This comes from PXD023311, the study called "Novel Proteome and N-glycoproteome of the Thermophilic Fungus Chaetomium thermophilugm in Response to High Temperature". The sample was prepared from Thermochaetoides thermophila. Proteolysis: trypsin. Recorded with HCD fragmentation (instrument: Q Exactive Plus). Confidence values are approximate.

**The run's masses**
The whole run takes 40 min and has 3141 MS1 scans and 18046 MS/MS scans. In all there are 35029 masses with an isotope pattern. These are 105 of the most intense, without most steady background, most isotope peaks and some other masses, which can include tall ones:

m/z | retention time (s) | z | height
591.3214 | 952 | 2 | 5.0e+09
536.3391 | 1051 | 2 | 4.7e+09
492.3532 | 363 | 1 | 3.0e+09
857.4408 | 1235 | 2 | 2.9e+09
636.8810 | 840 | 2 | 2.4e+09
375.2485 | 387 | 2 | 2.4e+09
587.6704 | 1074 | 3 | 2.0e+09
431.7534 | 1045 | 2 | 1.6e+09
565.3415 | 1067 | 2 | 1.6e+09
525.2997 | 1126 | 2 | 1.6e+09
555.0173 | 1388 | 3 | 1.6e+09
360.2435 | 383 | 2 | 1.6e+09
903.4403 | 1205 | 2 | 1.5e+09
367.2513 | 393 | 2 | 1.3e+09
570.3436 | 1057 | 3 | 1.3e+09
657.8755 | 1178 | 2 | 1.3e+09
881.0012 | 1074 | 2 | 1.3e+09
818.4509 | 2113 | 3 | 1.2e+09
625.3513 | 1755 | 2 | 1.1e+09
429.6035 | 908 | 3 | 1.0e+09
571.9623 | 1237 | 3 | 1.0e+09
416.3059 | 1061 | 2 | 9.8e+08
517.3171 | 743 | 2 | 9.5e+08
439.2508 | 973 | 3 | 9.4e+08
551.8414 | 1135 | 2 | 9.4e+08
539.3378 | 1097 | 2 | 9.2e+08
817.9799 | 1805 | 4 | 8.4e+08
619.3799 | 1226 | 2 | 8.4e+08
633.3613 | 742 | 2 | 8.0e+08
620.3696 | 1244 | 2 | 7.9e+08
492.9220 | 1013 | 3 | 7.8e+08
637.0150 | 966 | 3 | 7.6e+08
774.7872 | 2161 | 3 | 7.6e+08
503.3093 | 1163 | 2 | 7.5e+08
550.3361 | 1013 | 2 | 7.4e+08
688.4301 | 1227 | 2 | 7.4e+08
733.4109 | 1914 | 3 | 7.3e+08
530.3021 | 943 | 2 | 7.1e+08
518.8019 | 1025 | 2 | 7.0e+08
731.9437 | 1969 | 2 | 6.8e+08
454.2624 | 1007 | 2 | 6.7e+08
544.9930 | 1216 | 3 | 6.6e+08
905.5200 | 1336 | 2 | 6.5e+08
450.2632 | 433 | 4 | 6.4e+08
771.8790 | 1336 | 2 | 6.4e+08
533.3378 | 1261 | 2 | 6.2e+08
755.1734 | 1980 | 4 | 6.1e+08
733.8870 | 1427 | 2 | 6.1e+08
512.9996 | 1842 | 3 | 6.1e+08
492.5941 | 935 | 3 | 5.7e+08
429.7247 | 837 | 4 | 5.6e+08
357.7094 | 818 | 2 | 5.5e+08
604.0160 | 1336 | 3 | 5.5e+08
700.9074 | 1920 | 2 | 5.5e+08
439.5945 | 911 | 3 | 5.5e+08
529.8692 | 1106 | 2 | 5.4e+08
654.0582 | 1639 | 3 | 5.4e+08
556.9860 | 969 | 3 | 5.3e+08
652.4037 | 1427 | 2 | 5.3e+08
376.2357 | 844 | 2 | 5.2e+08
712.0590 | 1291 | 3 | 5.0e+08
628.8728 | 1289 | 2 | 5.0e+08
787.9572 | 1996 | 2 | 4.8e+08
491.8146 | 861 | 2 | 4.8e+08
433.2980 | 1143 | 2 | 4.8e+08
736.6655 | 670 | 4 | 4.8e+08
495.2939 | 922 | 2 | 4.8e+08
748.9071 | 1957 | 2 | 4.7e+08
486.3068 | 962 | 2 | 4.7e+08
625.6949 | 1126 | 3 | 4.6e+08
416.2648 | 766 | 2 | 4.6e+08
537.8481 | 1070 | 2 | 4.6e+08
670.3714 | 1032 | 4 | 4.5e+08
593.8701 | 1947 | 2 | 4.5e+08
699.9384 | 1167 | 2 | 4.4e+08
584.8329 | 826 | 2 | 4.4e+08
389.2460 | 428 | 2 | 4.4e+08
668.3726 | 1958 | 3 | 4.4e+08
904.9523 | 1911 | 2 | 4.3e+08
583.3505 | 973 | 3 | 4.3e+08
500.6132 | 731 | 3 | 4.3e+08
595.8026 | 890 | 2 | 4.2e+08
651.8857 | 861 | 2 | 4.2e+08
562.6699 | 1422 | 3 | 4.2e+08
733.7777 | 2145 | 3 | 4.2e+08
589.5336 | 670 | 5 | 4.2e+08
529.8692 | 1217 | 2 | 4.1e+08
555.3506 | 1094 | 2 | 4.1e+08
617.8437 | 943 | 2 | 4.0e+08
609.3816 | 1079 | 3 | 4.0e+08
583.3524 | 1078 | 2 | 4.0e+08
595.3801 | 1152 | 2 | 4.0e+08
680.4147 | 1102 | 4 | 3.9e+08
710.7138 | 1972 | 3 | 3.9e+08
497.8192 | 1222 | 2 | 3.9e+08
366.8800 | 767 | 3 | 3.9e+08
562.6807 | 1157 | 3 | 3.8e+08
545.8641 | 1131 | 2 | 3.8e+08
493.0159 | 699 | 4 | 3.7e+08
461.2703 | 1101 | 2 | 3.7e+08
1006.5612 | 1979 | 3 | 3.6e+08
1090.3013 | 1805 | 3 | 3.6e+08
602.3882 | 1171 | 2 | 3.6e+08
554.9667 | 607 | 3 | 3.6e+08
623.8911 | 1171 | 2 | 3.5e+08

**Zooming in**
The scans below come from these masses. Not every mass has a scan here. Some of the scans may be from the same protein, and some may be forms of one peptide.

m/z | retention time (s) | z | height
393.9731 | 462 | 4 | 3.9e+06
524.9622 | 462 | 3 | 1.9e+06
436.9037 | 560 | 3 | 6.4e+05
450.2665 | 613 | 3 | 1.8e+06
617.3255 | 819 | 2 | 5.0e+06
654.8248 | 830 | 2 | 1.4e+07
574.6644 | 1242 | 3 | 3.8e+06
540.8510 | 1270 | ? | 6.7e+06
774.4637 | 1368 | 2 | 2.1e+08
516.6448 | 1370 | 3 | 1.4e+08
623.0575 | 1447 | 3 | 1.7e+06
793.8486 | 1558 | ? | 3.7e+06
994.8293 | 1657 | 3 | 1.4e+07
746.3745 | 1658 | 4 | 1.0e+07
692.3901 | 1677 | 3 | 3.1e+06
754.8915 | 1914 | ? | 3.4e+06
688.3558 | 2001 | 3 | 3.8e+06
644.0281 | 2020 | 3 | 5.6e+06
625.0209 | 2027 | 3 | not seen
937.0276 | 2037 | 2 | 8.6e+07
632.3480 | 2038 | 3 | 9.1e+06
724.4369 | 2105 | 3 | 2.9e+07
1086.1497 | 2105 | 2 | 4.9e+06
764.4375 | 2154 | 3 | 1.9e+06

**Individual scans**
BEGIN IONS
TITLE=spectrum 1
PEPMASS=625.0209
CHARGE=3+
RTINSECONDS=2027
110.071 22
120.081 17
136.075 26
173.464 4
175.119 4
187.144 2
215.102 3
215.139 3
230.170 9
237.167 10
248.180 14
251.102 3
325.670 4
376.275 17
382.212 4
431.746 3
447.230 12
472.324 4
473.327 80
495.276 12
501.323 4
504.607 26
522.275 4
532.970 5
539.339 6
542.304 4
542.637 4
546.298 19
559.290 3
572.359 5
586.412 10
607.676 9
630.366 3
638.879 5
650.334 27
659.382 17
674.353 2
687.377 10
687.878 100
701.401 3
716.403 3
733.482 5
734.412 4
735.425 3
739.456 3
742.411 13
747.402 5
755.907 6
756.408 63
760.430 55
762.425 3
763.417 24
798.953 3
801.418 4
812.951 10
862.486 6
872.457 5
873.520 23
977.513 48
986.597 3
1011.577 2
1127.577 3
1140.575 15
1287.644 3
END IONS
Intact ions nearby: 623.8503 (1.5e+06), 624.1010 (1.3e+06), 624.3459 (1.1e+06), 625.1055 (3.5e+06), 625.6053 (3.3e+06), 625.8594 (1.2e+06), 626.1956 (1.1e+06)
Annotated peaks: 376.275 [y1 +K(+229.16)]; 473.327 [y2 +P]; 237.167 [y2^2+]; 586.412 [y3 +L]; 733.482 [y4 +F]; 1011.577 [y6 +DY]; 522.275 [b2 +(+229.16)-EY]; 650.334 [b3 +Q]; 763.417 [b4 +I]; 862.486 [b5 +V]; 977.513 [b6 +D]; 1140.575 [b7 +Y]; 1287.644 [b8 +F]; 735.425 [a4]; 120.081 [imm F]; 136.075 [imm Y]; 230.170 [whole tag]
Interpretation: (+229.16)-EYQIVDYFLPK(+229.16)
Reliability: 0.99

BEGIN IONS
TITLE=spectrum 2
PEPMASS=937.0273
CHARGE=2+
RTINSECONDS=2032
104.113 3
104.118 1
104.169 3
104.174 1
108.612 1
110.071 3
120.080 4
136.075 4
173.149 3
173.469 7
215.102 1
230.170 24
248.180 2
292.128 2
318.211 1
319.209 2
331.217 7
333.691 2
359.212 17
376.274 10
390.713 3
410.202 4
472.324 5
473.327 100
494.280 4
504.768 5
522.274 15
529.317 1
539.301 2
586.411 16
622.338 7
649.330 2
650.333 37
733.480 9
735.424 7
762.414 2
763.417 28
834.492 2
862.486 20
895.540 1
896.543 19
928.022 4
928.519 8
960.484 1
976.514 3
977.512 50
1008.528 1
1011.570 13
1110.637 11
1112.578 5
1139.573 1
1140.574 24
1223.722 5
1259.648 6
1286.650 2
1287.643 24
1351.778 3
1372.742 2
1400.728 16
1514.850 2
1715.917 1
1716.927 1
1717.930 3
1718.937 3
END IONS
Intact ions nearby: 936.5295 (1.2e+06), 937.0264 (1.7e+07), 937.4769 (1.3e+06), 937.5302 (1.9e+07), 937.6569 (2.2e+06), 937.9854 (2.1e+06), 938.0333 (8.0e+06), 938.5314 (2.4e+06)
The same neutral mass as scan 1, at another charge and at about the same time. Recurring here: scan 1's b6, b7, b8, y1, y2, y3, y4 and y6.
Annotated peaks: 376.274 [y1 +K(+229.16)]; 473.327 [y2 +P]; 586.411 [y3 +L]; 733.480 [y4 +F]; 896.543 [y5 +Y]; 1011.570 [y6 +D]; 1110.637 [y7 +V]; 1223.722 [y8 +I]; 1351.778 [y9 +Q]; 1514.850 [y10 +Y]; 359.212 [b1 +(+229.16)-E]; 522.274 [b2 +Y]; 650.333 [b3 +Q]; 763.417 [b4 +I]; 862.486 [b5 +V]; 977.512 [b6 +D]; 1140.574 [b7 +Y]; 1287.643 [b8 +F]; 1400.728 [b9 +L]; 960.484 [b6-17]; 331.217 [a1]; 494.280 [a2]; 622.338 [a3]; 735.424 [a4]; 834.492 [a5]; 1112.578 [a7]; 1259.648 [a8]; 928.022 [precursor-18^2+]; 928.519 [precursor-17^2+]; 215.102 [int(VD)]; 292.128 [int(YQ)]; 120.080 [imm F]; 136.075 [imm Y]; 230.170 [whole tag]
Interpretation: (+229.16)-EYQIVDYFLPK(+229.16)
Reliability: 0.99

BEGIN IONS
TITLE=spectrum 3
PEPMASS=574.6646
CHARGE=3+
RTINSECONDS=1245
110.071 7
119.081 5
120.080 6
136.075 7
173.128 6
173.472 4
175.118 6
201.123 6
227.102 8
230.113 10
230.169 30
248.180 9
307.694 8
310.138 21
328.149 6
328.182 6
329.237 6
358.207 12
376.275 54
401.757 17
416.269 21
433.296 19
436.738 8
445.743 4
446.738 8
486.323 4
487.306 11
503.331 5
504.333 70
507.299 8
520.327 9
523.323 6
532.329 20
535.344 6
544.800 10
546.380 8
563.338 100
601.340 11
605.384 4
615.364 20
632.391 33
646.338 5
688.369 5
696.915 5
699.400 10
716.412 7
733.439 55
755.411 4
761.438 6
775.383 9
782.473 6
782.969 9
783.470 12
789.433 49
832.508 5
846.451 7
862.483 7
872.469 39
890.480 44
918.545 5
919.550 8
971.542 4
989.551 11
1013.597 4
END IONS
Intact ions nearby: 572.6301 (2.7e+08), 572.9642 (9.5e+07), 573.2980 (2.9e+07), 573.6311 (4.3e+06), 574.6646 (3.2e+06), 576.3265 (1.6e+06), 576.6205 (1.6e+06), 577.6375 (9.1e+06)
Annotated peaks: 376.275 [y1 +K(+229.16)]; 504.333 [y2 +Q]; 632.391 [y3 +Q]; 733.439 [y4 +T]; 832.508 [y5 +V]; 416.269 [b2 +(+229.16)-SV]; 563.338 [b3 +F]; 789.433 [b5 +PE]; 890.480 [b6 +T]; 989.551 [b7 +V]; 486.323 [y2-18]; 487.306 [y2-17]; 615.364 [y3-17]; 716.412 [y4-17]; 872.469 [b6-18]; 971.542 [b7-18]; 535.344 [a3]; 761.438 [a5]; 862.483 [a6]; 173.128 [int(TV-28)]; 201.123 [int(TV)]; 227.102 [int(PE)]; 230.113 [int(TQ)]; 310.138 [int(PET-18)]; 328.149 [int(PET)]; 120.080 [imm F]; 230.169 [whole tag]
Interpretation: (+229.16)-SVFPETVTQQK(+229.16)
Reliability: 0.99

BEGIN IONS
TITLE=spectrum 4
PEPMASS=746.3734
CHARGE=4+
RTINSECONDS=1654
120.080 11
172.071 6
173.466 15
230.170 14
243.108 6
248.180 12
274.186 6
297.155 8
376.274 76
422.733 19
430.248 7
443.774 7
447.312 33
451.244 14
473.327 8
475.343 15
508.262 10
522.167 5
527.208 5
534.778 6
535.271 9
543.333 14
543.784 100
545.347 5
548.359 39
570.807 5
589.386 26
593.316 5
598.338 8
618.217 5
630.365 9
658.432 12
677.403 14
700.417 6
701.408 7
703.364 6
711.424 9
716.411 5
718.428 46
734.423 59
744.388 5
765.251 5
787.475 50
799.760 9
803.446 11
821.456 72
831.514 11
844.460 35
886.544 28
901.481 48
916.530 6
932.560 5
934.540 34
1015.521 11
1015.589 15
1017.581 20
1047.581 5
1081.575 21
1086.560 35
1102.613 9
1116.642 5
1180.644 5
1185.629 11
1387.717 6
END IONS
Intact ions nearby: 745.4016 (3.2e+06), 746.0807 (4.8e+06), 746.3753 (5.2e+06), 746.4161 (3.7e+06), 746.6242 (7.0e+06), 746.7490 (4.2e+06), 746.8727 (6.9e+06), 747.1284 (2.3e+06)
Annotated peaks: 376.274 [y1 +K(+229.16)]; 447.312 [y2 +A]; 548.359 [y3 +T]; 677.403 [y4 +E]; 734.423 [y5 +G]; 821.456 [y6 +S]; 934.540 [y7 +L]; 1081.575 [y8 +M(+15.99)]; 1180.644 [y9 +V]; 430.248 [b2 +(+229.16)-AE]; 543.333 [b3 +I]; 630.365 [b4 +S]; 844.460 [b6 +DV]; 901.481 [b7 +G]; 1015.521 [b8 +N]; 1086.560 [b9 +A]; 1185.629 [b10 +V]; 716.411 [y5-18]; 803.446 [y6-18]; 916.530 [y7-18]; 1017.581 [y8-64]; 1116.642 [y9-64]; 172.071 [int(GN)]; 243.108 [int(GNA)]; 522.167 [int(DC(+57.02)VM(+15.99))]; 230.170 [whole tag]
Interpretation: (+229.16)-AEISDVGNAVVDGADC(+57.02)VM(+15.99)LSGETAK(+229.16)
Reliability: 0.99
Likely interfering peptide: (+229.16)-TITLEVESSDTIENVK(+229.16), 3+, precursor 746.08. Ions: 475.343 [y2]; 545.347 [b3]; 589.386 [y3]; 658.432 [b4]; 718.428 [y4]; 787.475 [b5]; 831.514 [y5]; 886.544 [b6]; 932.560 [y6]; 1015.589 [b7]; 1047.581 [y7]; 1102.613 [b8]

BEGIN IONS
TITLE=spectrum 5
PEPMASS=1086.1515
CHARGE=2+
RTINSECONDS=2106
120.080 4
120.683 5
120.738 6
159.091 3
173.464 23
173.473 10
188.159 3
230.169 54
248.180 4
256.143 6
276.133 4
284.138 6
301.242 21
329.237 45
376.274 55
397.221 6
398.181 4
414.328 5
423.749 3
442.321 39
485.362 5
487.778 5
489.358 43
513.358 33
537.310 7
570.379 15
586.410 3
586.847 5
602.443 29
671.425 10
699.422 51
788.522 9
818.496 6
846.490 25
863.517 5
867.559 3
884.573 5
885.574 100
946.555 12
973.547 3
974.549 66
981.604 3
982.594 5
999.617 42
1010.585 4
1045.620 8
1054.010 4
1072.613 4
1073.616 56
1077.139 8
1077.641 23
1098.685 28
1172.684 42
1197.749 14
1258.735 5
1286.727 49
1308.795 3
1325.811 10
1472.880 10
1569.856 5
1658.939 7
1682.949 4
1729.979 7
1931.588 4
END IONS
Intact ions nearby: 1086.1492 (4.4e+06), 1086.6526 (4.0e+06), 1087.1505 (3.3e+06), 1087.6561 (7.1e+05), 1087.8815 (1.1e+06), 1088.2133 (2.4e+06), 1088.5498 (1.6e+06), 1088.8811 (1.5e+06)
Annotated peaks: 376.274 [y1 +K(+229.16)]; 489.358 [y2 +L]; 602.443 [y3 +L]; 788.522 [y4 +W]; 885.574 [y5 +P]; 999.617 [y6 +N]; 1098.685 [y7 +V]; 1197.749 [y8 +V]; 1325.811 [y9 +Q]; 1472.880 [y10 +F]; 1658.939 [y12 +GE]; 1729.979 [y13 +A]; 329.237 [b1 +(+229.16)-V]; 442.321 [b2 +L]; 513.358 [b3 +A]; 570.379 [b4 +G]; 699.422 [b5 +E]; 846.490 [b6 +F]; 974.549 [b7 +Q]; 1073.616 [b8 +V]; 1172.684 [b9 +V]; 1286.727 [b10 +N]; 1569.856 [b12 +PW]; 1682.949 [b13 +L]; 982.594 [y6-17]; 1308.795 [y9-17]; 301.242 [a1]; 414.328 [a2]; 485.362 [a3]; 671.425 [a5]; 818.496 [a6]; 946.555 [a7]; 1045.620 [a8]; 1258.735 [a10]; 1077.139 [precursor-18^2+]; 1077.641 [precursor-17^2+]; 256.143 [int(PW-28)]; 276.133 [int(FQ)]; 284.138 [int(PW)]; 397.221 [int(PWL)]; 398.181 [int(NPW)]; 120.080 [imm F]; 159.091 [imm W]; 230.169 [whole tag]
Interpretation: (+229.16)-VLAGEFQVVNPWLLK(+229.16)
Reliability: 0.99

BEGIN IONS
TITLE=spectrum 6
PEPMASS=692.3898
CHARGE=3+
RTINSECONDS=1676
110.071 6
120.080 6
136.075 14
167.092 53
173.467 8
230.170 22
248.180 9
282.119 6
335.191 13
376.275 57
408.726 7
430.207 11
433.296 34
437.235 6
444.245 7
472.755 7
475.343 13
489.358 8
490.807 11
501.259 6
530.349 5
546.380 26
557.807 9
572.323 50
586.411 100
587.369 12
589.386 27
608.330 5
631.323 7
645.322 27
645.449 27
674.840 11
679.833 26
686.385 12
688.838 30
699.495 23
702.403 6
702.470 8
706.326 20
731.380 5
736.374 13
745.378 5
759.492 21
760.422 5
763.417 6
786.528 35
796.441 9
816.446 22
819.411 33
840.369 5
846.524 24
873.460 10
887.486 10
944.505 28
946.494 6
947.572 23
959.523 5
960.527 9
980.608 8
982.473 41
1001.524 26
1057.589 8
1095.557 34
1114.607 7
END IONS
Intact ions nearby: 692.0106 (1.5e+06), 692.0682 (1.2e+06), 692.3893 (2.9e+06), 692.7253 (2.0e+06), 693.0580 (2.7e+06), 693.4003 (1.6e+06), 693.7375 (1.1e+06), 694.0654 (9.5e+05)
Annotated peaks: 376.275 [y1 +K(+229.16)]; 489.358 [y2 +I]; 586.411 [y3 +P]; 699.495 [y4 +L]; 786.528 [y5 +S]; 980.608 [y6 +H(+57.02)]; 490.807 [y6^2+]; 706.326 [b4]; 819.411 [b5 +I]; 982.473 [b6 +Y]; 1095.557 [b7 +L]; 645.322 [b8^2+ +H(+57.02)]; 688.838 [b9^2+ +S]; 745.378 [b10^2+ +L]; 679.833 [b9-18^2+]; 736.374 [b10-18^2+]; 686.385 [precursor-18^3+]; 282.119 [int(H(+57.02)S)]; 110.071 [imm H]; 136.075 [imm Y]; 230.170 [whole tag]
Interpretation: (+229.16)-SMEEIYLH(+57.02)SLPIK(+229.16)
Reliability: 0.90

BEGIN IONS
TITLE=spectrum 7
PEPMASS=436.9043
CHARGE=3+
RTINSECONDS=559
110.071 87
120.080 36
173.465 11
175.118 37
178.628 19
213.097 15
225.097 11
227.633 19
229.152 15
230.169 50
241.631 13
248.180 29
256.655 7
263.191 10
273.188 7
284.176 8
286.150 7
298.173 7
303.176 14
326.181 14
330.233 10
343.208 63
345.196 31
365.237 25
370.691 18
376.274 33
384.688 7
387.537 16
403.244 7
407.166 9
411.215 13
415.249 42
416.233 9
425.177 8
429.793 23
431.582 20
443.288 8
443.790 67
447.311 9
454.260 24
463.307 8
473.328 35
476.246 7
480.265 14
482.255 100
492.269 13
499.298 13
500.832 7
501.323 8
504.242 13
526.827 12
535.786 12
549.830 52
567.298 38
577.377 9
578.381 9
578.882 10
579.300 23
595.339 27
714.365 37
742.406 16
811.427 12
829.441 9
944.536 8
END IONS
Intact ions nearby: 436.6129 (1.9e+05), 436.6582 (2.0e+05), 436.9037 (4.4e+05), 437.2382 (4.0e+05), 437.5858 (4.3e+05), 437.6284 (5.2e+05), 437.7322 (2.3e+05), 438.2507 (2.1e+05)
Annotated peaks: 175.118 [y1 +R]; 343.208 [y3 +PA]; 480.265 [y4 +H]; 567.298 [y5 +S]; 714.365 [y6 +F]; 345.196 [b1 +(+229.16)-D]; 482.255 [b2 +H]; 241.631 [b2^2+]; 595.339 [b3 +L]; 298.173 [b3^2+]; 742.406 [b4 +F]; 829.441 [b5 +S]; 326.181 [y3-17]; 811.427 [b5-18]; 454.260 [a2]; 225.097 [int(SH)]; 110.071 [imm H]; 120.080 [imm F]; 230.169 [whole tag]
Interpretation: (+229.16)-DHLFSHPAR
Reliability: 0.99

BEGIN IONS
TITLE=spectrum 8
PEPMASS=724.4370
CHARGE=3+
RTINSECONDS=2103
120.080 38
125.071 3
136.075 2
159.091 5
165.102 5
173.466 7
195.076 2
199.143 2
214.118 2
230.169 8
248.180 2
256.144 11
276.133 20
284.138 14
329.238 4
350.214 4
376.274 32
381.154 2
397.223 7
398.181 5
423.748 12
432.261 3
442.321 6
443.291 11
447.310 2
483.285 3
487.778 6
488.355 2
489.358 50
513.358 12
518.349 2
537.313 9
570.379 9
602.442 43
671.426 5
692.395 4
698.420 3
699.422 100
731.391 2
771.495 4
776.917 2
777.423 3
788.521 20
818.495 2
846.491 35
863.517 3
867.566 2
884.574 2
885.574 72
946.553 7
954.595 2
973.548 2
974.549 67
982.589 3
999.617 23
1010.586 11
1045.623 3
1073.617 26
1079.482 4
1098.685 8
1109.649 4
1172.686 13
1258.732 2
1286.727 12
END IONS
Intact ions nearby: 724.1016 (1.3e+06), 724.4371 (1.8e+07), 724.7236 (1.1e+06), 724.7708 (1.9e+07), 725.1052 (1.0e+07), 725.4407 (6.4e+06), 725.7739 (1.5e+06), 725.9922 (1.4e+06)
The same neutral mass as scan 5, at another charge and at about the same time. Shared peaks include that scan's b10, y1, y2, y3, y4, y5, y6 and y7.
Annotated peaks: 376.274 [y1 +K(+229.16)]; 489.358 [y2 +L]; 602.442 [y3 +L]; 788.521 [y4 +W]; 885.574 [y5 +P]; 443.291 [y5^2+]; 999.617 [y6 +N]; 1098.685 [y7 +V]; 329.238 [b1 +(+229.16)-V]; 442.321 [b2 +L]; 513.358 [b3 +A]; 570.379 [b4 +G]; 699.422 [b5 +E]; 846.491 [b6 +F]; 974.549 [b7 +Q]; 1073.617 [b8 +V]; 1172.686 [b9 +V]; 1286.727 [b10 +N]; 771.495 [y4-17]; 982.589 [y6-17]; 671.426 [a5]; 818.495 [a6]; 946.553 [a7]; 1045.623 [a8]; 1258.732 [a10]; 199.143 [int(VV)]; 214.118 [int(VN)]; 256.144 [int(PW-28)]; 276.133 [int(FQ)]; 284.138 [int(PW)]; 397.223 [int(PWL)]; 398.181 [int(NPW)]; 120.080 [imm F]; 159.091 [imm W]; 230.169 [whole tag]
Interpretation: (+229.16)-VLAGEFQVVNPWLLK(+229.16)
Reliability: 0.99

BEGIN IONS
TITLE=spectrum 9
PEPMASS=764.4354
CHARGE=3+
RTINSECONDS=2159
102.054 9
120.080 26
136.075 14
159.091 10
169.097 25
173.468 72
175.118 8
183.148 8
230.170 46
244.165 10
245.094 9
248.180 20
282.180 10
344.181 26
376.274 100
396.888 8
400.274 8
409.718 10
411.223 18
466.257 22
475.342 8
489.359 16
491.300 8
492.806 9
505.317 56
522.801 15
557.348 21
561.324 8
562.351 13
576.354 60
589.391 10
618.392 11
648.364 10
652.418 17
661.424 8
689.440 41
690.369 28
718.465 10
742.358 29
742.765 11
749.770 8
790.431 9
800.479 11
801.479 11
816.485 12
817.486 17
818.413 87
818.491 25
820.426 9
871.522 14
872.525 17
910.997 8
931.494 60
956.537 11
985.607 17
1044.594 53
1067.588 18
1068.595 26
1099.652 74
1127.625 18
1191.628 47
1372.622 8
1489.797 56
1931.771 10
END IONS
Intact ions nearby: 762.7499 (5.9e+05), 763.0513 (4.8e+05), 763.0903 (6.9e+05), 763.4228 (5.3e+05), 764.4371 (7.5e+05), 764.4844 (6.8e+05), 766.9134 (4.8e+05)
Annotated peaks: 376.274 [y1 +K(+229.16)]; 505.317 [y2 +E]; 576.354 [y3 +A]; 689.440 [y4 +L]; 1099.652 [y8]; 561.324 [b3 +(+229.16)-LSM]; 690.369 [b4 +E]; 1044.594 [b7 +QIL]; 1191.628 [b8 +M(+15.99)]; 1127.625 [b8-64]; 742.765 [precursor-64^3+]; 169.097 [int(PA)]; 245.094 [int(M(+15.99)P)]; 282.180 [int(PAI)]; 411.223 [int(PAIE)]; 102.054 [imm E]; 230.170 [whole tag]
Interpretation: (+229.16)-LSMEQILM(+15.99)PAIELAEK(+229.16) isolated at M+1
Reliability: 0.90

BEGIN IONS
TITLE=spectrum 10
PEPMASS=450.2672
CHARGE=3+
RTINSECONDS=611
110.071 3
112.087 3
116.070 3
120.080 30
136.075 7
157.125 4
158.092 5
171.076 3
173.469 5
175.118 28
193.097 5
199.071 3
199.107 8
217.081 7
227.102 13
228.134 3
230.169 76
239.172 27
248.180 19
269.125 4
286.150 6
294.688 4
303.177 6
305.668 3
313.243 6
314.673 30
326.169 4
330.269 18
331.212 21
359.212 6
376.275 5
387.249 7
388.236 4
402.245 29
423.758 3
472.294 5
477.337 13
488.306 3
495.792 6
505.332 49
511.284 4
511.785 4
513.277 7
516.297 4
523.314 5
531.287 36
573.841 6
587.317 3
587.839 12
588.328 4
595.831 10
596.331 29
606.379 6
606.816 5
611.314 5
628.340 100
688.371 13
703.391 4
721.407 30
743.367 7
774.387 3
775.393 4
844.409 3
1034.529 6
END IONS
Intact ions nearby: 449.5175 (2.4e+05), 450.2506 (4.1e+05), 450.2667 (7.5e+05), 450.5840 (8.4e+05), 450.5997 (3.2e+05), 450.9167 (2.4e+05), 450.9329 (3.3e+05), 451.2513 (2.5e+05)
Annotated peaks: 175.118 [y1 +R]; 331.212 [y3^2+ +K(+229.16)E]; 495.792 [y6^2+ +LTD]; 359.212 [b1 +(+229.16)-E]; 472.294 [b2 +L]; 688.371 [b4 +TD]; 523.314 [b5^2+ +K(+229.16)]; 587.839 [b6^2+ +E]; 158.092 [y1-17]; 286.150 [y2-18]; 112.087 [imm R-17]; 230.169 [whole tag]
Interpretation: (+229.16)-ELTDK(+229.16)ER
Reliability: 0.50

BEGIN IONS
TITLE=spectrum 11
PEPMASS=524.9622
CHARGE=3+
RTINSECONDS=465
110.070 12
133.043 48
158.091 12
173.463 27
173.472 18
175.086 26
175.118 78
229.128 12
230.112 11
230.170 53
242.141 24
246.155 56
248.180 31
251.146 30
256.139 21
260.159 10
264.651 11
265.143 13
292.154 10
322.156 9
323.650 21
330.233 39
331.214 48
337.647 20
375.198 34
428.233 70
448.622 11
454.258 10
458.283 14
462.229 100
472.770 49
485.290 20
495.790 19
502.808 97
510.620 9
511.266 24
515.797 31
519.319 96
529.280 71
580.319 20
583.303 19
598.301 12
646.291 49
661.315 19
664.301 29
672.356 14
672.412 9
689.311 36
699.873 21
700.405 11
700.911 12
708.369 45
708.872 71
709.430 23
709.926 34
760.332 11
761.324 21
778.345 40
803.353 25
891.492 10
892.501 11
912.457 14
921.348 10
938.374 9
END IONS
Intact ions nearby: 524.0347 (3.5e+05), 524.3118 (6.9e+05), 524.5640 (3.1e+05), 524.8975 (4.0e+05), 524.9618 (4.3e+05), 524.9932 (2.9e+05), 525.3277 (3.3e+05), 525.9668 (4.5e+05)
Annotated peaks: 175.118 [y1 +R]; 331.214 [y3^2+ +K(+229.16)E]; 495.790 [y6^2+ +LTD]; 454.258 [b2 +(+229.16)-SH]; 583.303 [b3 +E]; 292.154 [b3^2+]; 912.457 [b6 +LTD]; 699.873 [b8^2+ +K(+229.16)E]; 158.091 [y1-17]; 110.070 [imm H]; 230.170 [whole tag]
Interpretation: (+229.16)-SHELTDK(+229.16)ER
Reliability: 0.85

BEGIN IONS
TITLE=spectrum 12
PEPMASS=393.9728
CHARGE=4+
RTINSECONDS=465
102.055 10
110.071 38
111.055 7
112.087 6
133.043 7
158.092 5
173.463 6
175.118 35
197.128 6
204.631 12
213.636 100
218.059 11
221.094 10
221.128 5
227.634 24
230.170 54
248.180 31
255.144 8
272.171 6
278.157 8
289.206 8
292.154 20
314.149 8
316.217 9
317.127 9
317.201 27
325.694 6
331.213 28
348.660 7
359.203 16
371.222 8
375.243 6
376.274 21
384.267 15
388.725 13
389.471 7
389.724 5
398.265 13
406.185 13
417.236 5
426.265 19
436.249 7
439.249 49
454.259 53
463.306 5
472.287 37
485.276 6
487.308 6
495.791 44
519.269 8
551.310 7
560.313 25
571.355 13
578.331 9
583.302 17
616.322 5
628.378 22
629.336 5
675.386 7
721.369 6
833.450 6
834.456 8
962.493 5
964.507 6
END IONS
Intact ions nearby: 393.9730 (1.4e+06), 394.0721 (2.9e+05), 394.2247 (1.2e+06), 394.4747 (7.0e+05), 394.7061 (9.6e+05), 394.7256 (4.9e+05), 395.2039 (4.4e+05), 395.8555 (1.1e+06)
The same neutral mass as scan 11, in a different charge state and at about the same time. Shared peaks include that scan's b2, b3, b3^2+, y1, y3^2+ and y6^2+.
Annotated peaks: 175.118 [y1 +R]; 331.213 [y3^2+ +K(+229.16)E]; 388.725 [y4^2+ +D]; 439.249 [y5^2+ +T]; 495.791 [y6^2+ +L]; 560.313 [y7^2+ +E]; 317.201 [b1 +(+229.16)-S]; 454.259 [b2 +H]; 227.634 [b2^2+]; 583.302 [b3 +E]; 292.154 [b3^2+]; 158.092 [y1-17]; 551.310 [y7-18^2+]; 436.249 [b2-18]; 289.206 [a1]; 426.265 [a2]; 389.471 [precursor-18^4+]; 487.308 [int(K(+229.16)E)]; 102.055 [imm E]; 110.071 [imm H]; 112.087 [imm R-17]; 230.170 [whole tag]; 389.724 [precursor-18^4+ isotope]
Interpretation: (+229.16)-SHELTDK(+229.16)ER
Reliability: 0.99

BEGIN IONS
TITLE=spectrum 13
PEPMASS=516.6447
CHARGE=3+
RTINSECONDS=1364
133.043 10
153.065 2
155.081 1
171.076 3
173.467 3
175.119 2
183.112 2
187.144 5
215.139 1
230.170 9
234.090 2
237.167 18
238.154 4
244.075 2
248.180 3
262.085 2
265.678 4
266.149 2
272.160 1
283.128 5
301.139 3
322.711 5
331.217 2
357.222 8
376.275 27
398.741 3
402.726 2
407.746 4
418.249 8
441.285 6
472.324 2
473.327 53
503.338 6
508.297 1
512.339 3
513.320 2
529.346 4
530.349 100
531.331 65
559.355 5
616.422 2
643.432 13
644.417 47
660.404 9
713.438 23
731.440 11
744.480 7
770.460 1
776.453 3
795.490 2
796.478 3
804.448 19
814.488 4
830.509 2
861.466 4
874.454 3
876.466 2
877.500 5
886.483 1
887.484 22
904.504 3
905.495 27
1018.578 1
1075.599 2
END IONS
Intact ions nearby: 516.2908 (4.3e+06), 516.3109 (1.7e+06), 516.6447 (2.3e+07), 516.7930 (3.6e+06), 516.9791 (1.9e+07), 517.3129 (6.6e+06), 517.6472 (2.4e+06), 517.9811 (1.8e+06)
Annotated peaks: 376.275 [y1 +K(+229.16)]; 473.327 [y2 +P]; 237.167 [y2^2+]; 530.349 [y3 +G]; 265.678 [y3^2+]; 643.432 [y4 +I]; 744.480 [y5 +T]; 904.504 [y6 +C(+57.02)]; 331.217 [b1 +(+229.16)-T]; 418.249 [b2 +S]; 531.331 [b3 +I]; 644.417 [b4 +I]; 804.448 [b5 +C(+57.02)]; 905.495 [b6 +T]; 1018.578 [b7 +I]; 1075.599 [b8 +G]; 512.339 [y3-18]; 513.320 [b3-18]; 887.484 [b6-18]; 503.338 [a3]; 616.422 [a4]; 776.453 [a5]; 877.500 [a6]; 155.081 [int(GP)]; 187.144 [int(TI-28)]; 215.139 [int(TI)]; 234.090 [int(C(+57.02)T-28)]; 244.075 [int(C(+57.02)T-18)]; 262.085 [int(C(+57.02)T)]; 272.160 [int(TIG)]; 133.043 [imm C(cam)]; 230.170 [whole tag]
Interpretation: (+229.16)-TSIIC(+57.02)TIGPK(+229.16)
Reliability: 0.99

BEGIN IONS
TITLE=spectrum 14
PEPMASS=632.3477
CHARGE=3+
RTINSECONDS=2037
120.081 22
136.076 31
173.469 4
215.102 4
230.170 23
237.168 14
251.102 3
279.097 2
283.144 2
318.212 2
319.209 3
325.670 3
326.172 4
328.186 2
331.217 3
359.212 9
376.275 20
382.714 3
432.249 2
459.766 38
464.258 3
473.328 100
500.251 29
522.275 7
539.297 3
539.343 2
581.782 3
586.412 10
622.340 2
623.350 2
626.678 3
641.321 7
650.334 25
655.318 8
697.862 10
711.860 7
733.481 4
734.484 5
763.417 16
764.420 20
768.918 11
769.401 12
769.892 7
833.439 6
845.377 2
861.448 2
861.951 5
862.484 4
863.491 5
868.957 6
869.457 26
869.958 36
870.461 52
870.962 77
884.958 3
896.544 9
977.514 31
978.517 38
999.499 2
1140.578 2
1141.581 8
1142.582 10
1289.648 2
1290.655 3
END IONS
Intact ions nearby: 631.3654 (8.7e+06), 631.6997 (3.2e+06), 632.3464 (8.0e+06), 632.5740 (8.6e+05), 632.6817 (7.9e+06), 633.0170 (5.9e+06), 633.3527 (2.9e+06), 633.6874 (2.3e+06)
Against scan 1, this peptide measures about 21.98 Da heavier. Recurring here: scan 1's b3, b4, b5, y1, y2, y2^2+, y3 and y4. Moved by the same mass: scan 1's b6 to 999.499.
Annotated peaks: 376.275 [y1 +K(+229.16)]; 473.328 [y2 +P]; 237.168 [y2^2+]; 586.412 [y3 +L]; 733.481 [y4 +F]; 896.544 [y5 +Y]; 623.350 [y8^2+ +IVD(+21.98)]; 768.918 [y10^2+ +YQ]; 359.212 [b1 +(+229.16)-E]; 522.275 [b2 +Y]; 650.334 [b3 +Q]; 763.417 [b4 +I]; 862.484 [b5 +V]; 999.499 [b6 +D(+21.98)]; 331.217 [a1]; 622.340 [a3]; 626.678 [precursor-17^3+]; 120.081 [imm F]; 136.076 [imm Y]; 230.170 [whole tag]
Interpretation: (+229.16)-EYQIVDYFLPK(+229.16) and a sodium ion in place of a proton (+21.982 Da), position not fixed by the fragments
Reliability: 0.90

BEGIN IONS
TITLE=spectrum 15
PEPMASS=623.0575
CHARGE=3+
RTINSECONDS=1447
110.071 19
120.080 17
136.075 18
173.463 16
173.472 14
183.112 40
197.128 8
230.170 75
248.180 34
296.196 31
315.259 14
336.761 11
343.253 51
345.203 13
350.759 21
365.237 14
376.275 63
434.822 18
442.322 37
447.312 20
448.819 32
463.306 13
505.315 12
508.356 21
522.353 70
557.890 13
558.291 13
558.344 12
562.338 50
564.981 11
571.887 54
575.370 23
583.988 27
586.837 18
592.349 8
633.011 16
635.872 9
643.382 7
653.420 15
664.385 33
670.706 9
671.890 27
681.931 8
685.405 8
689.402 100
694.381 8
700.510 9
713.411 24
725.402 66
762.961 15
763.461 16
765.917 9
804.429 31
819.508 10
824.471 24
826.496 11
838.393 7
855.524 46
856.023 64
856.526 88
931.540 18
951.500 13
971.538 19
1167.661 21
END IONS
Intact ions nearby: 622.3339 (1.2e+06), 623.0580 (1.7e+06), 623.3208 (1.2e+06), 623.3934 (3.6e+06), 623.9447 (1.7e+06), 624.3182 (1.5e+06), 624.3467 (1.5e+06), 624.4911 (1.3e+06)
Annotated peaks: 376.275 [y1 +K(+229.16)]; 505.315 [y2 +E]; 562.338 [y3 +G]; 725.402 [y4 +Y]; 824.471 [y5 +V]; 971.538 [y6 +F]; 1167.661 [y8 +PV]; 762.961 [y9^2+ +K(+229.16)]; 343.253 [b1 +(+229.16)-L]; 700.510 [b2 +K(+229.16)]; 350.759 [b2^2+]; 448.819 [b4^2+ +PV]; 522.353 [b5^2+ +F]; 571.887 [b6^2+ +V]; 653.420 [b7^2+ +Y]; 681.931 [b8^2+ +G]; 315.259 [a1]; 120.080 [imm F]; 136.075 [imm Y]; 230.170 [whole tag]; 763.461 [y9^2+ isotope]
Interpretation: (+229.16)-LK(+229.16)PVFVYGEK(+229.16)
Reliability: 0.99

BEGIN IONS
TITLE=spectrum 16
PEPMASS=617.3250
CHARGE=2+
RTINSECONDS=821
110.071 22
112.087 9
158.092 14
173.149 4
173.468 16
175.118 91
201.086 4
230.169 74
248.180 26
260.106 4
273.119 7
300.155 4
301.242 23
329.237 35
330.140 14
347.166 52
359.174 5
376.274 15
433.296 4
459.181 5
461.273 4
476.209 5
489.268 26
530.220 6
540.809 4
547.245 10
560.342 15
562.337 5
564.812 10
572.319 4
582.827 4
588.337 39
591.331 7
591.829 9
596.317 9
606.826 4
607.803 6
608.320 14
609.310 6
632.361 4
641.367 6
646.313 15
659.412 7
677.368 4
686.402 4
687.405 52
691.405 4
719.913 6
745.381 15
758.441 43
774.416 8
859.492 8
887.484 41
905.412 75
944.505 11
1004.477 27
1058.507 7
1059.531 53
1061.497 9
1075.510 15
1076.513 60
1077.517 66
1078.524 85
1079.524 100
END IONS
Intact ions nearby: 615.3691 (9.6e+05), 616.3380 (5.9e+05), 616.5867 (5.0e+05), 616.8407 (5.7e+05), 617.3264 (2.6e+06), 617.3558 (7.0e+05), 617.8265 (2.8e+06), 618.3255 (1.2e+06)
Annotated peaks: 175.118 [y1 +R]; 347.166 [y3 +GD]; 476.209 [y4 +E]; 547.245 [y5 +A]; 646.313 [y6 +V]; 745.381 [y7 +V]; 905.412 [y8 +C(+57.02)]; 329.237 [b1 +(+229.16)-V]; 489.268 [b2 +C(+57.02)]; 588.337 [b3 +V]; 687.405 [b4 +V]; 758.441 [b5 +A]; 887.484 [b6 +E]; 944.505 [b7 +G]; 1059.531 [b8 +D]; 158.092 [y1-17]; 273.119 [y2-17]; 330.140 [y3-17]; 459.181 [y4-17]; 530.220 [y5-17]; 301.242 [a1]; 461.273 [a2]; 560.342 [a3]; 659.412 [a4]; 859.492 [a6]; 608.320 [precursor-18^2+]; 201.086 [int(AE)]; 260.106 [int(C(+57.02)V)]; 300.155 [int(VAE)]; 359.174 [int(C(+57.02)VV)]; 112.087 [imm R-17]; 230.169 [whole tag]
Interpretation: (+229.16)-VC(+57.02)VVAEGDR
Reliability: 0.99

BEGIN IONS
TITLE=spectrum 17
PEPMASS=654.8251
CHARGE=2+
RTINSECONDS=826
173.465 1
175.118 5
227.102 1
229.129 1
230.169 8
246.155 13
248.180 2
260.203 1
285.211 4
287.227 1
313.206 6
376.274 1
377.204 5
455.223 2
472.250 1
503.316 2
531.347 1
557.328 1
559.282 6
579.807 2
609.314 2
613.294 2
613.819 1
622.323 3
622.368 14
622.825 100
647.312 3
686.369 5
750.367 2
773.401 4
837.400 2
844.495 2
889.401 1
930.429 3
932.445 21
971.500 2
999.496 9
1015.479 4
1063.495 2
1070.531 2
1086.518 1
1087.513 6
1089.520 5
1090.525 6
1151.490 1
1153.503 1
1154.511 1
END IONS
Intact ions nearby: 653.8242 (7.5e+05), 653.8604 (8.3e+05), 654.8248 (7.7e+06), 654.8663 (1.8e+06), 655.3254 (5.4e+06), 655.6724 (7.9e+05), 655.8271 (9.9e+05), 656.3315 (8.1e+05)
Annotated peaks: 175.118 [y1 +R]; 246.155 [y2 +A]; 472.250 [y4 +PE]; 559.282 [y5 +S]; 932.445 [y8 +PFE]; 377.204 [b1 +(+229.16)-M(+15.99)]; 750.367 [b4 +PFE]; 837.400 [b5 +S]; 1063.495 [b7 +PE]; 229.129 [y2-17]; 455.223 [y4-17]; 557.328 [b3-64]; 686.369 [b4-64]; 773.401 [b5-64]; 999.496 [b7-64]; 1070.531 [b8-64]; 622.825 [precursor-64^2+]; 230.169 [whole tag]
Interpretation: (+229.16)-M(+15.99)PFESPEAR
Reliability: 0.99

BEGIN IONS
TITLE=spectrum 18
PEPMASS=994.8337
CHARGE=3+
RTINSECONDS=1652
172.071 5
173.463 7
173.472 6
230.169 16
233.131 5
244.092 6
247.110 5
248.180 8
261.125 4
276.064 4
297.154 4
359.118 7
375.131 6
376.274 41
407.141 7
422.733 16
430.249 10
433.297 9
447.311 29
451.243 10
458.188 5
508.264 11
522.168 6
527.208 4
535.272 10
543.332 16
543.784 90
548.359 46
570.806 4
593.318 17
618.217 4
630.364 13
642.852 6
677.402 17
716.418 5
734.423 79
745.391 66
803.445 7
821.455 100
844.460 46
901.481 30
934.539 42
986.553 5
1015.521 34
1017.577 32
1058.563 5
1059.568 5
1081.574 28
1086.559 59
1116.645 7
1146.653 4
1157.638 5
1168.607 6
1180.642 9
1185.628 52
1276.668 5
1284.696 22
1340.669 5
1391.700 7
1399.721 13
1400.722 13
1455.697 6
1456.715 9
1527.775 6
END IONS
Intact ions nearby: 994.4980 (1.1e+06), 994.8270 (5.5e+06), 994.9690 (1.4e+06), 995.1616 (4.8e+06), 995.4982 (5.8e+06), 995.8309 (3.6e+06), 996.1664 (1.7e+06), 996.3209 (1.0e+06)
The same neutral mass as scan 4, at another charge and at about the same time. Recurring here: that scan's y2, y3, y4, y5, y6, y7, y8 and y9.
Annotated peaks: 376.274 [y1 +K(+229.16)]; 447.311 [y2 +A]; 548.359 [y3 +T]; 677.402 [y4 +E]; 734.423 [y5 +G]; 821.455 [y6 +S]; 934.539 [y7 +L]; 1081.574 [y8 +M(+15.99)]; 1180.642 [y9 +V]; 1340.669 [y10 +C(+57.02)]; 1455.697 [y11 +D]; 430.249 [b2 +(+229.16)-AE]; 543.332 [b3 +I]; 630.364 [b4 +S]; 745.391 [b5 +D]; 844.460 [b6 +V]; 901.481 [b7 +G]; 1015.521 [b8 +N]; 1086.559 [b9 +A]; 1185.628 [b10 +V]; 1284.696 [b11 +V]; 1399.721 [b12 +D]; 1527.775 [b14 +GA]; 716.418 [y5-18]; 803.445 [y6-18]; 1017.577 [y8-64]; 1116.645 [y9-64]; 1276.668 [y10-64]; 1391.700 [y11-64]; 1168.607 [b10-17]; 1058.563 [a9]; 1157.638 [a10]; 172.071 [int(GN)]; 233.131 [int(M(+15.99)L-28)]; 244.092 [int(DGA)]; 247.110 [int(VM(+15.99))]; 261.125 [int(M(+15.99)L)]; 276.064 [int(DC(+57.02))]; 359.118 [int(DGAD)]; 375.131 [int(DC(+57.02)V)]; 407.141 [int(C(+57.02)VM(+15.99))]; 522.168 [int(DC(+57.02)VM(+15.99))]; 230.169 [whole tag]; 1059.568 [a9 isotope]; 1400.722 [b12 isotope]
Interpretation: (+229.16)-AEISDVGNAVVDGADC(+57.02)VM(+15.99)LSGETAK(+229.16)
Reliability: 0.99

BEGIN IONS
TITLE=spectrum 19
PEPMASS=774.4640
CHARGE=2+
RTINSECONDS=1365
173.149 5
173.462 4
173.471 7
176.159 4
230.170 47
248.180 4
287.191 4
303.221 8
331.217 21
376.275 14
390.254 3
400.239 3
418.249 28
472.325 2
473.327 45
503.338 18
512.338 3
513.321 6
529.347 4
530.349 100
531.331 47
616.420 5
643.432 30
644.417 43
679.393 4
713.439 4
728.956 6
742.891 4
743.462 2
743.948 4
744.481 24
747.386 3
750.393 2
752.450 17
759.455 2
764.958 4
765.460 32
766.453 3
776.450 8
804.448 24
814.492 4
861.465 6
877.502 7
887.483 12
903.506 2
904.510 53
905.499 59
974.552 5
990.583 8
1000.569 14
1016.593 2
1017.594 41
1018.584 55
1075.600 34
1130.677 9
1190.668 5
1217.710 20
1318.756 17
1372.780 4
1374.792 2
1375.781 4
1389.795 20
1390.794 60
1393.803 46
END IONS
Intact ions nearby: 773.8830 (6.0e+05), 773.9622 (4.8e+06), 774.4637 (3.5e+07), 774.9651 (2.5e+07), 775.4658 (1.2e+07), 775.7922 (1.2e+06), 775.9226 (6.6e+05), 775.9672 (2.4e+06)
Same neutral mass as scan 13, at another charge and at about the same time. Recurring here: scan 13's b7, b8, y1, y2, y3, y4, y5 and y6.
Annotated peaks: 376.275 [y1 +K(+229.16)]; 473.327 [y2 +P]; 530.349 [y3 +G]; 643.432 [y4 +I]; 744.481 [y5 +T]; 904.510 [y6 +C(+57.02)]; 1017.594 [y7 +I]; 1130.677 [y8 +I]; 1217.710 [y9 +S]; 331.217 [b1 +(+229.16)-T]; 418.249 [b2 +S]; 531.331 [b3 +I]; 644.417 [b4 +I]; 804.448 [b5 +C(+57.02)]; 905.499 [b6 +T]; 1018.584 [b7 +I]; 1075.600 [b8 +G]; 512.338 [y3-18]; 400.239 [b2-18]; 513.321 [b3-18]; 887.483 [b6-18]; 1000.569 [b7-18]; 303.221 [a1]; 390.254 [a2]; 503.338 [a3]; 616.420 [a4]; 776.450 [a5]; 877.502 [a6]; 990.583 [a7]; 765.460 [precursor-18^2+]; 230.170 [whole tag]
Interpretation: (+229.16)-TSIIC(+57.02)TIGPK(+229.16)
Reliability: 0.99

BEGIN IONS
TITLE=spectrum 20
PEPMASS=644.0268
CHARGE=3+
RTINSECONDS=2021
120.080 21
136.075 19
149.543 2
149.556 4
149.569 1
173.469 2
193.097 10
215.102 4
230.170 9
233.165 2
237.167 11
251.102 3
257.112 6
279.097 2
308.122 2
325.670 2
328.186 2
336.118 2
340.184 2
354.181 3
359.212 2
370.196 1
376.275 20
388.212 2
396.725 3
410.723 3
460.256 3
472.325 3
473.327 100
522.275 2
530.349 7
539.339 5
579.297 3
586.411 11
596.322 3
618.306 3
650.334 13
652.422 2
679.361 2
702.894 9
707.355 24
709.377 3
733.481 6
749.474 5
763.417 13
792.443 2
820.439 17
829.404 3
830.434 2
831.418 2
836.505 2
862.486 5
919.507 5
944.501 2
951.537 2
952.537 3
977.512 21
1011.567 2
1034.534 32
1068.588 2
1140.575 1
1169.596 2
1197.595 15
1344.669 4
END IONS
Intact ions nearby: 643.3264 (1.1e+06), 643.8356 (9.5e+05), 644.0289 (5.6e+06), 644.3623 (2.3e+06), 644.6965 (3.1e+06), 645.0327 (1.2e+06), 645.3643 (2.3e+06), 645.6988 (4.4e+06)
Annotated peaks: 376.275 [y1 +K(+229.16)]; 473.327 [y2 +P]; 237.167 [y2^2+]; 586.411 [y3 +L]; 733.481 [y4 +F]; 1011.567 [y6 +DY]; 579.297 [b2 +(+229.16)-E(+57.02)Y]; 707.355 [b3 +Q]; 820.439 [b4 +I]; 919.507 [b5 +V]; 1034.534 [b6 +D]; 1197.595 [b7 +Y]; 1344.669 [b8 +F]; 679.361 [a3]; 792.443 [a4]; 1169.596 [a7]; 215.102 [int(VD)]; 251.102 [int(DY-28)]; 279.097 [int(DY)]; 328.186 [int(IVD)]; 120.080 [imm F]; 136.075 [imm Y]; 230.170 [whole tag]
Interpretation: (+229.16)-E(+57.02)YQIVDYFLPK(+229.16)
Reliability: 0.25
Competing matches: (+229.16)-EYQIVD(+57.02)YFLPK(+229.16), probability 0.10
Positional isomers that this scan does not fully resolve.

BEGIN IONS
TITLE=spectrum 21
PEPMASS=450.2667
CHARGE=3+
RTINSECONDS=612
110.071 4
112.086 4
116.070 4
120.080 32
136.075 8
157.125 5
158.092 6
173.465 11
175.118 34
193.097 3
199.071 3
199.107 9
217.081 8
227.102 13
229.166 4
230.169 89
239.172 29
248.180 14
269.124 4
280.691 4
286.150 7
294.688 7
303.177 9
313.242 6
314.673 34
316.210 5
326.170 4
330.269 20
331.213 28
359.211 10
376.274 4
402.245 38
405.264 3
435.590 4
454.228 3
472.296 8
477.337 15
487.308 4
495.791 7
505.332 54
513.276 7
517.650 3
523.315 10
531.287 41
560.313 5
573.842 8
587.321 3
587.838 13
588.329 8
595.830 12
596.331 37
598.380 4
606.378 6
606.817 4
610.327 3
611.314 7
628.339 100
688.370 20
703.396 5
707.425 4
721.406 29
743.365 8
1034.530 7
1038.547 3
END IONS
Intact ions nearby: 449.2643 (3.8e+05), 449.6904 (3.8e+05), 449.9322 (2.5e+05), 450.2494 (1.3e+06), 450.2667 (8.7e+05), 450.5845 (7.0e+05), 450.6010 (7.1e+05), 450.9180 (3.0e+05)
Compared with scan 12, the neutral mass is about 224.08 Da lighter. Shared peaks include scan 12's y1, y3^2+ and y6^2+. Moved by the same mass: that scan's b3 to 359.211 (b1 here).
Annotated peaks: 175.118 [y1 +R]; 331.213 [y3^2+ +K(+229.16)E]; 495.791 [y6^2+ +LTD]; 359.211 [b1 +(+229.16)-E]; 472.296 [b2 +L]; 688.370 [b4 +TD]; 523.315 [b5^2+ +K(+229.16)]; 587.838 [b6^2+ +E]; 158.092 [y1-17]; 286.150 [y2-18]; 112.086 [imm R-17]; 230.169 [whole tag]
Interpretation: (+229.16)-ELTDK(+229.16)ER
Reliability: 0.55

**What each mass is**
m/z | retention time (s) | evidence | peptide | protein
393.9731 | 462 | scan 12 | (+229.16)-SHELTDK(+229.16)ER | Putative mitochondrial translation system protein (G0SGI4)
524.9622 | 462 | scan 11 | (+229.16)-SHELTDK(+229.16)ER | Putative mitochondrial translation system protein (G0SGI4)
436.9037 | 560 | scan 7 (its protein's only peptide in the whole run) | (+229.16)-DHLFSHPAR | SANT SWI3, ADA2, N-coR and TFIIIB'' DNA-binding domain-containing protein (G0S124) (rests on one peptide)
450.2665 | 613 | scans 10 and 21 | (+229.16)-ELTDK(+229.16)ER (uncertain) | Putative mitochondrial translation system protein (G0SGI4), if the peptide is right
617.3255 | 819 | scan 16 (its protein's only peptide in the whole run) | (+229.16)-VC(+57.02)VVAEGDR | Gamma-glutamyltransferase-like protein (G0SFE7) (rests on one peptide)
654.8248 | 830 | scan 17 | (+229.16)-M(+15.99)PFESPEAR | Ribonucleoside-diphosphate reductase (G0RYL1)
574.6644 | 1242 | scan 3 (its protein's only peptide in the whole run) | (+229.16)-SVFPETVTQQK(+229.16) | Peptide hydrolase (G0S799) (rests on one peptide)
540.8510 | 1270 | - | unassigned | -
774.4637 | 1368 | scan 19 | (+229.16)-TSIIC(+57.02)TIGPK(+229.16) | Pyruvate kinase (G0S2N6)
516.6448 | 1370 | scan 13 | (+229.16)-TSIIC(+57.02)TIGPK(+229.16) | Pyruvate kinase (G0S2N6)
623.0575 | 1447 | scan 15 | (+229.16)-LK(+229.16)PVFVYGEK(+229.16) | Putative mitochondrial translation system protein (G0SGI4)
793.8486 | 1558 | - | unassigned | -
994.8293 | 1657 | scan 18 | (+229.16)-AEISDVGNAVVDGADC(+57.02)VM(+15.99)LSGETAK(+229.16) | Pyruvate kinase (G0S2N6)
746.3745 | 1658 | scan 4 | (+229.16)-AEISDVGNAVVDGADC(+57.02)VM(+15.99)LSGETAK(+229.16) | Pyruvate kinase (G0S2N6)
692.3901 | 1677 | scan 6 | (+229.16)-SMEEIYLH(+57.02)SLPIK(+229.16) | Small ribosomal subunit protein uS5 (G0SAV4)
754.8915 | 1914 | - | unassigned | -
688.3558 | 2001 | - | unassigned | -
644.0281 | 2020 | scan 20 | (+229.16)-E(+57.02)YQIVDYFLPK(+229.16) (only a guess) | Small ribosomal subunit protein uS5 (G0SAV4), if the peptide is right
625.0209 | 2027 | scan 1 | (+229.16)-EYQIVDYFLPK(+229.16) | Small ribosomal subunit protein uS5 (G0SAV4)
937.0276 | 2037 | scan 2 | (+229.16)-EYQIVDYFLPK(+229.16) | Small ribosomal subunit protein uS5 (G0SAV4)
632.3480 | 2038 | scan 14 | (+229.16)-EYQIVDYFLPK(+229.16) with a sodium ion in place of a proton (+21.982 Da); the site is not settled | Small ribosomal subunit protein uS5 (G0SAV4)
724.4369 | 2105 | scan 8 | (+229.16)-VLAGEFQVVNPWLLK(+229.16) | Ribonucleoside-diphosphate reductase (G0RYL1)
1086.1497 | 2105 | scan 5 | (+229.16)-VLAGEFQVVNPWLLK(+229.16) | Ribonucleoside-diphosphate reductase (G0RYL1)
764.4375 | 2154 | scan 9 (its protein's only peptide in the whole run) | (+229.16)-LSMEQILM(+15.99)PAIELAEK(+229.16) isolated at M+1 | Gamma-glutamyltransferase-like protein (G0SFE7) (rests on one peptide)

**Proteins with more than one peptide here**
- Scans 1, 2, 6 and 14: 2 peptides of Small ribosomal subunit protein uS5 (CTHT_0047910, G0SAV4, Chaetomium thermophilum). These scans cover residues 60-83 of its 263 residues. Scan 20 may belong here too.
- Scans 4, 13, 18 and 19: 2 peptides of Pyruvate kinase (CTHT_0017880, G0S2N6, Chaetomium thermophilum). These scans cover residues 34-43 and 326-350 of its 528 residues.
- Scans 5, 8 and 17: 2 peptides of Ribonucleoside-diphosphate reductase (CTHT_0007080, G0RYL1, Chaetomium thermophilum). These scans cover residues 518-526 and 630-644 of its 910 residues.
- Scans 9 and 16: 2 peptides of Gamma-glutamyltransferase-like protein (CTHT_0061780, G0SFE7, Chaetomium thermophilum). These scans cover residues 152-167 and 523-531 of its 602 residues.
- Scans 11, 12 and 15: 2 peptides of Putative mitochondrial translation system protein (CTHT_0066440, G0SGI4, Chaetomium thermophilum). These scans cover residues 625-633 and 1253-1262 of its 1415 residues. Scans 10 and 21 may belong here too.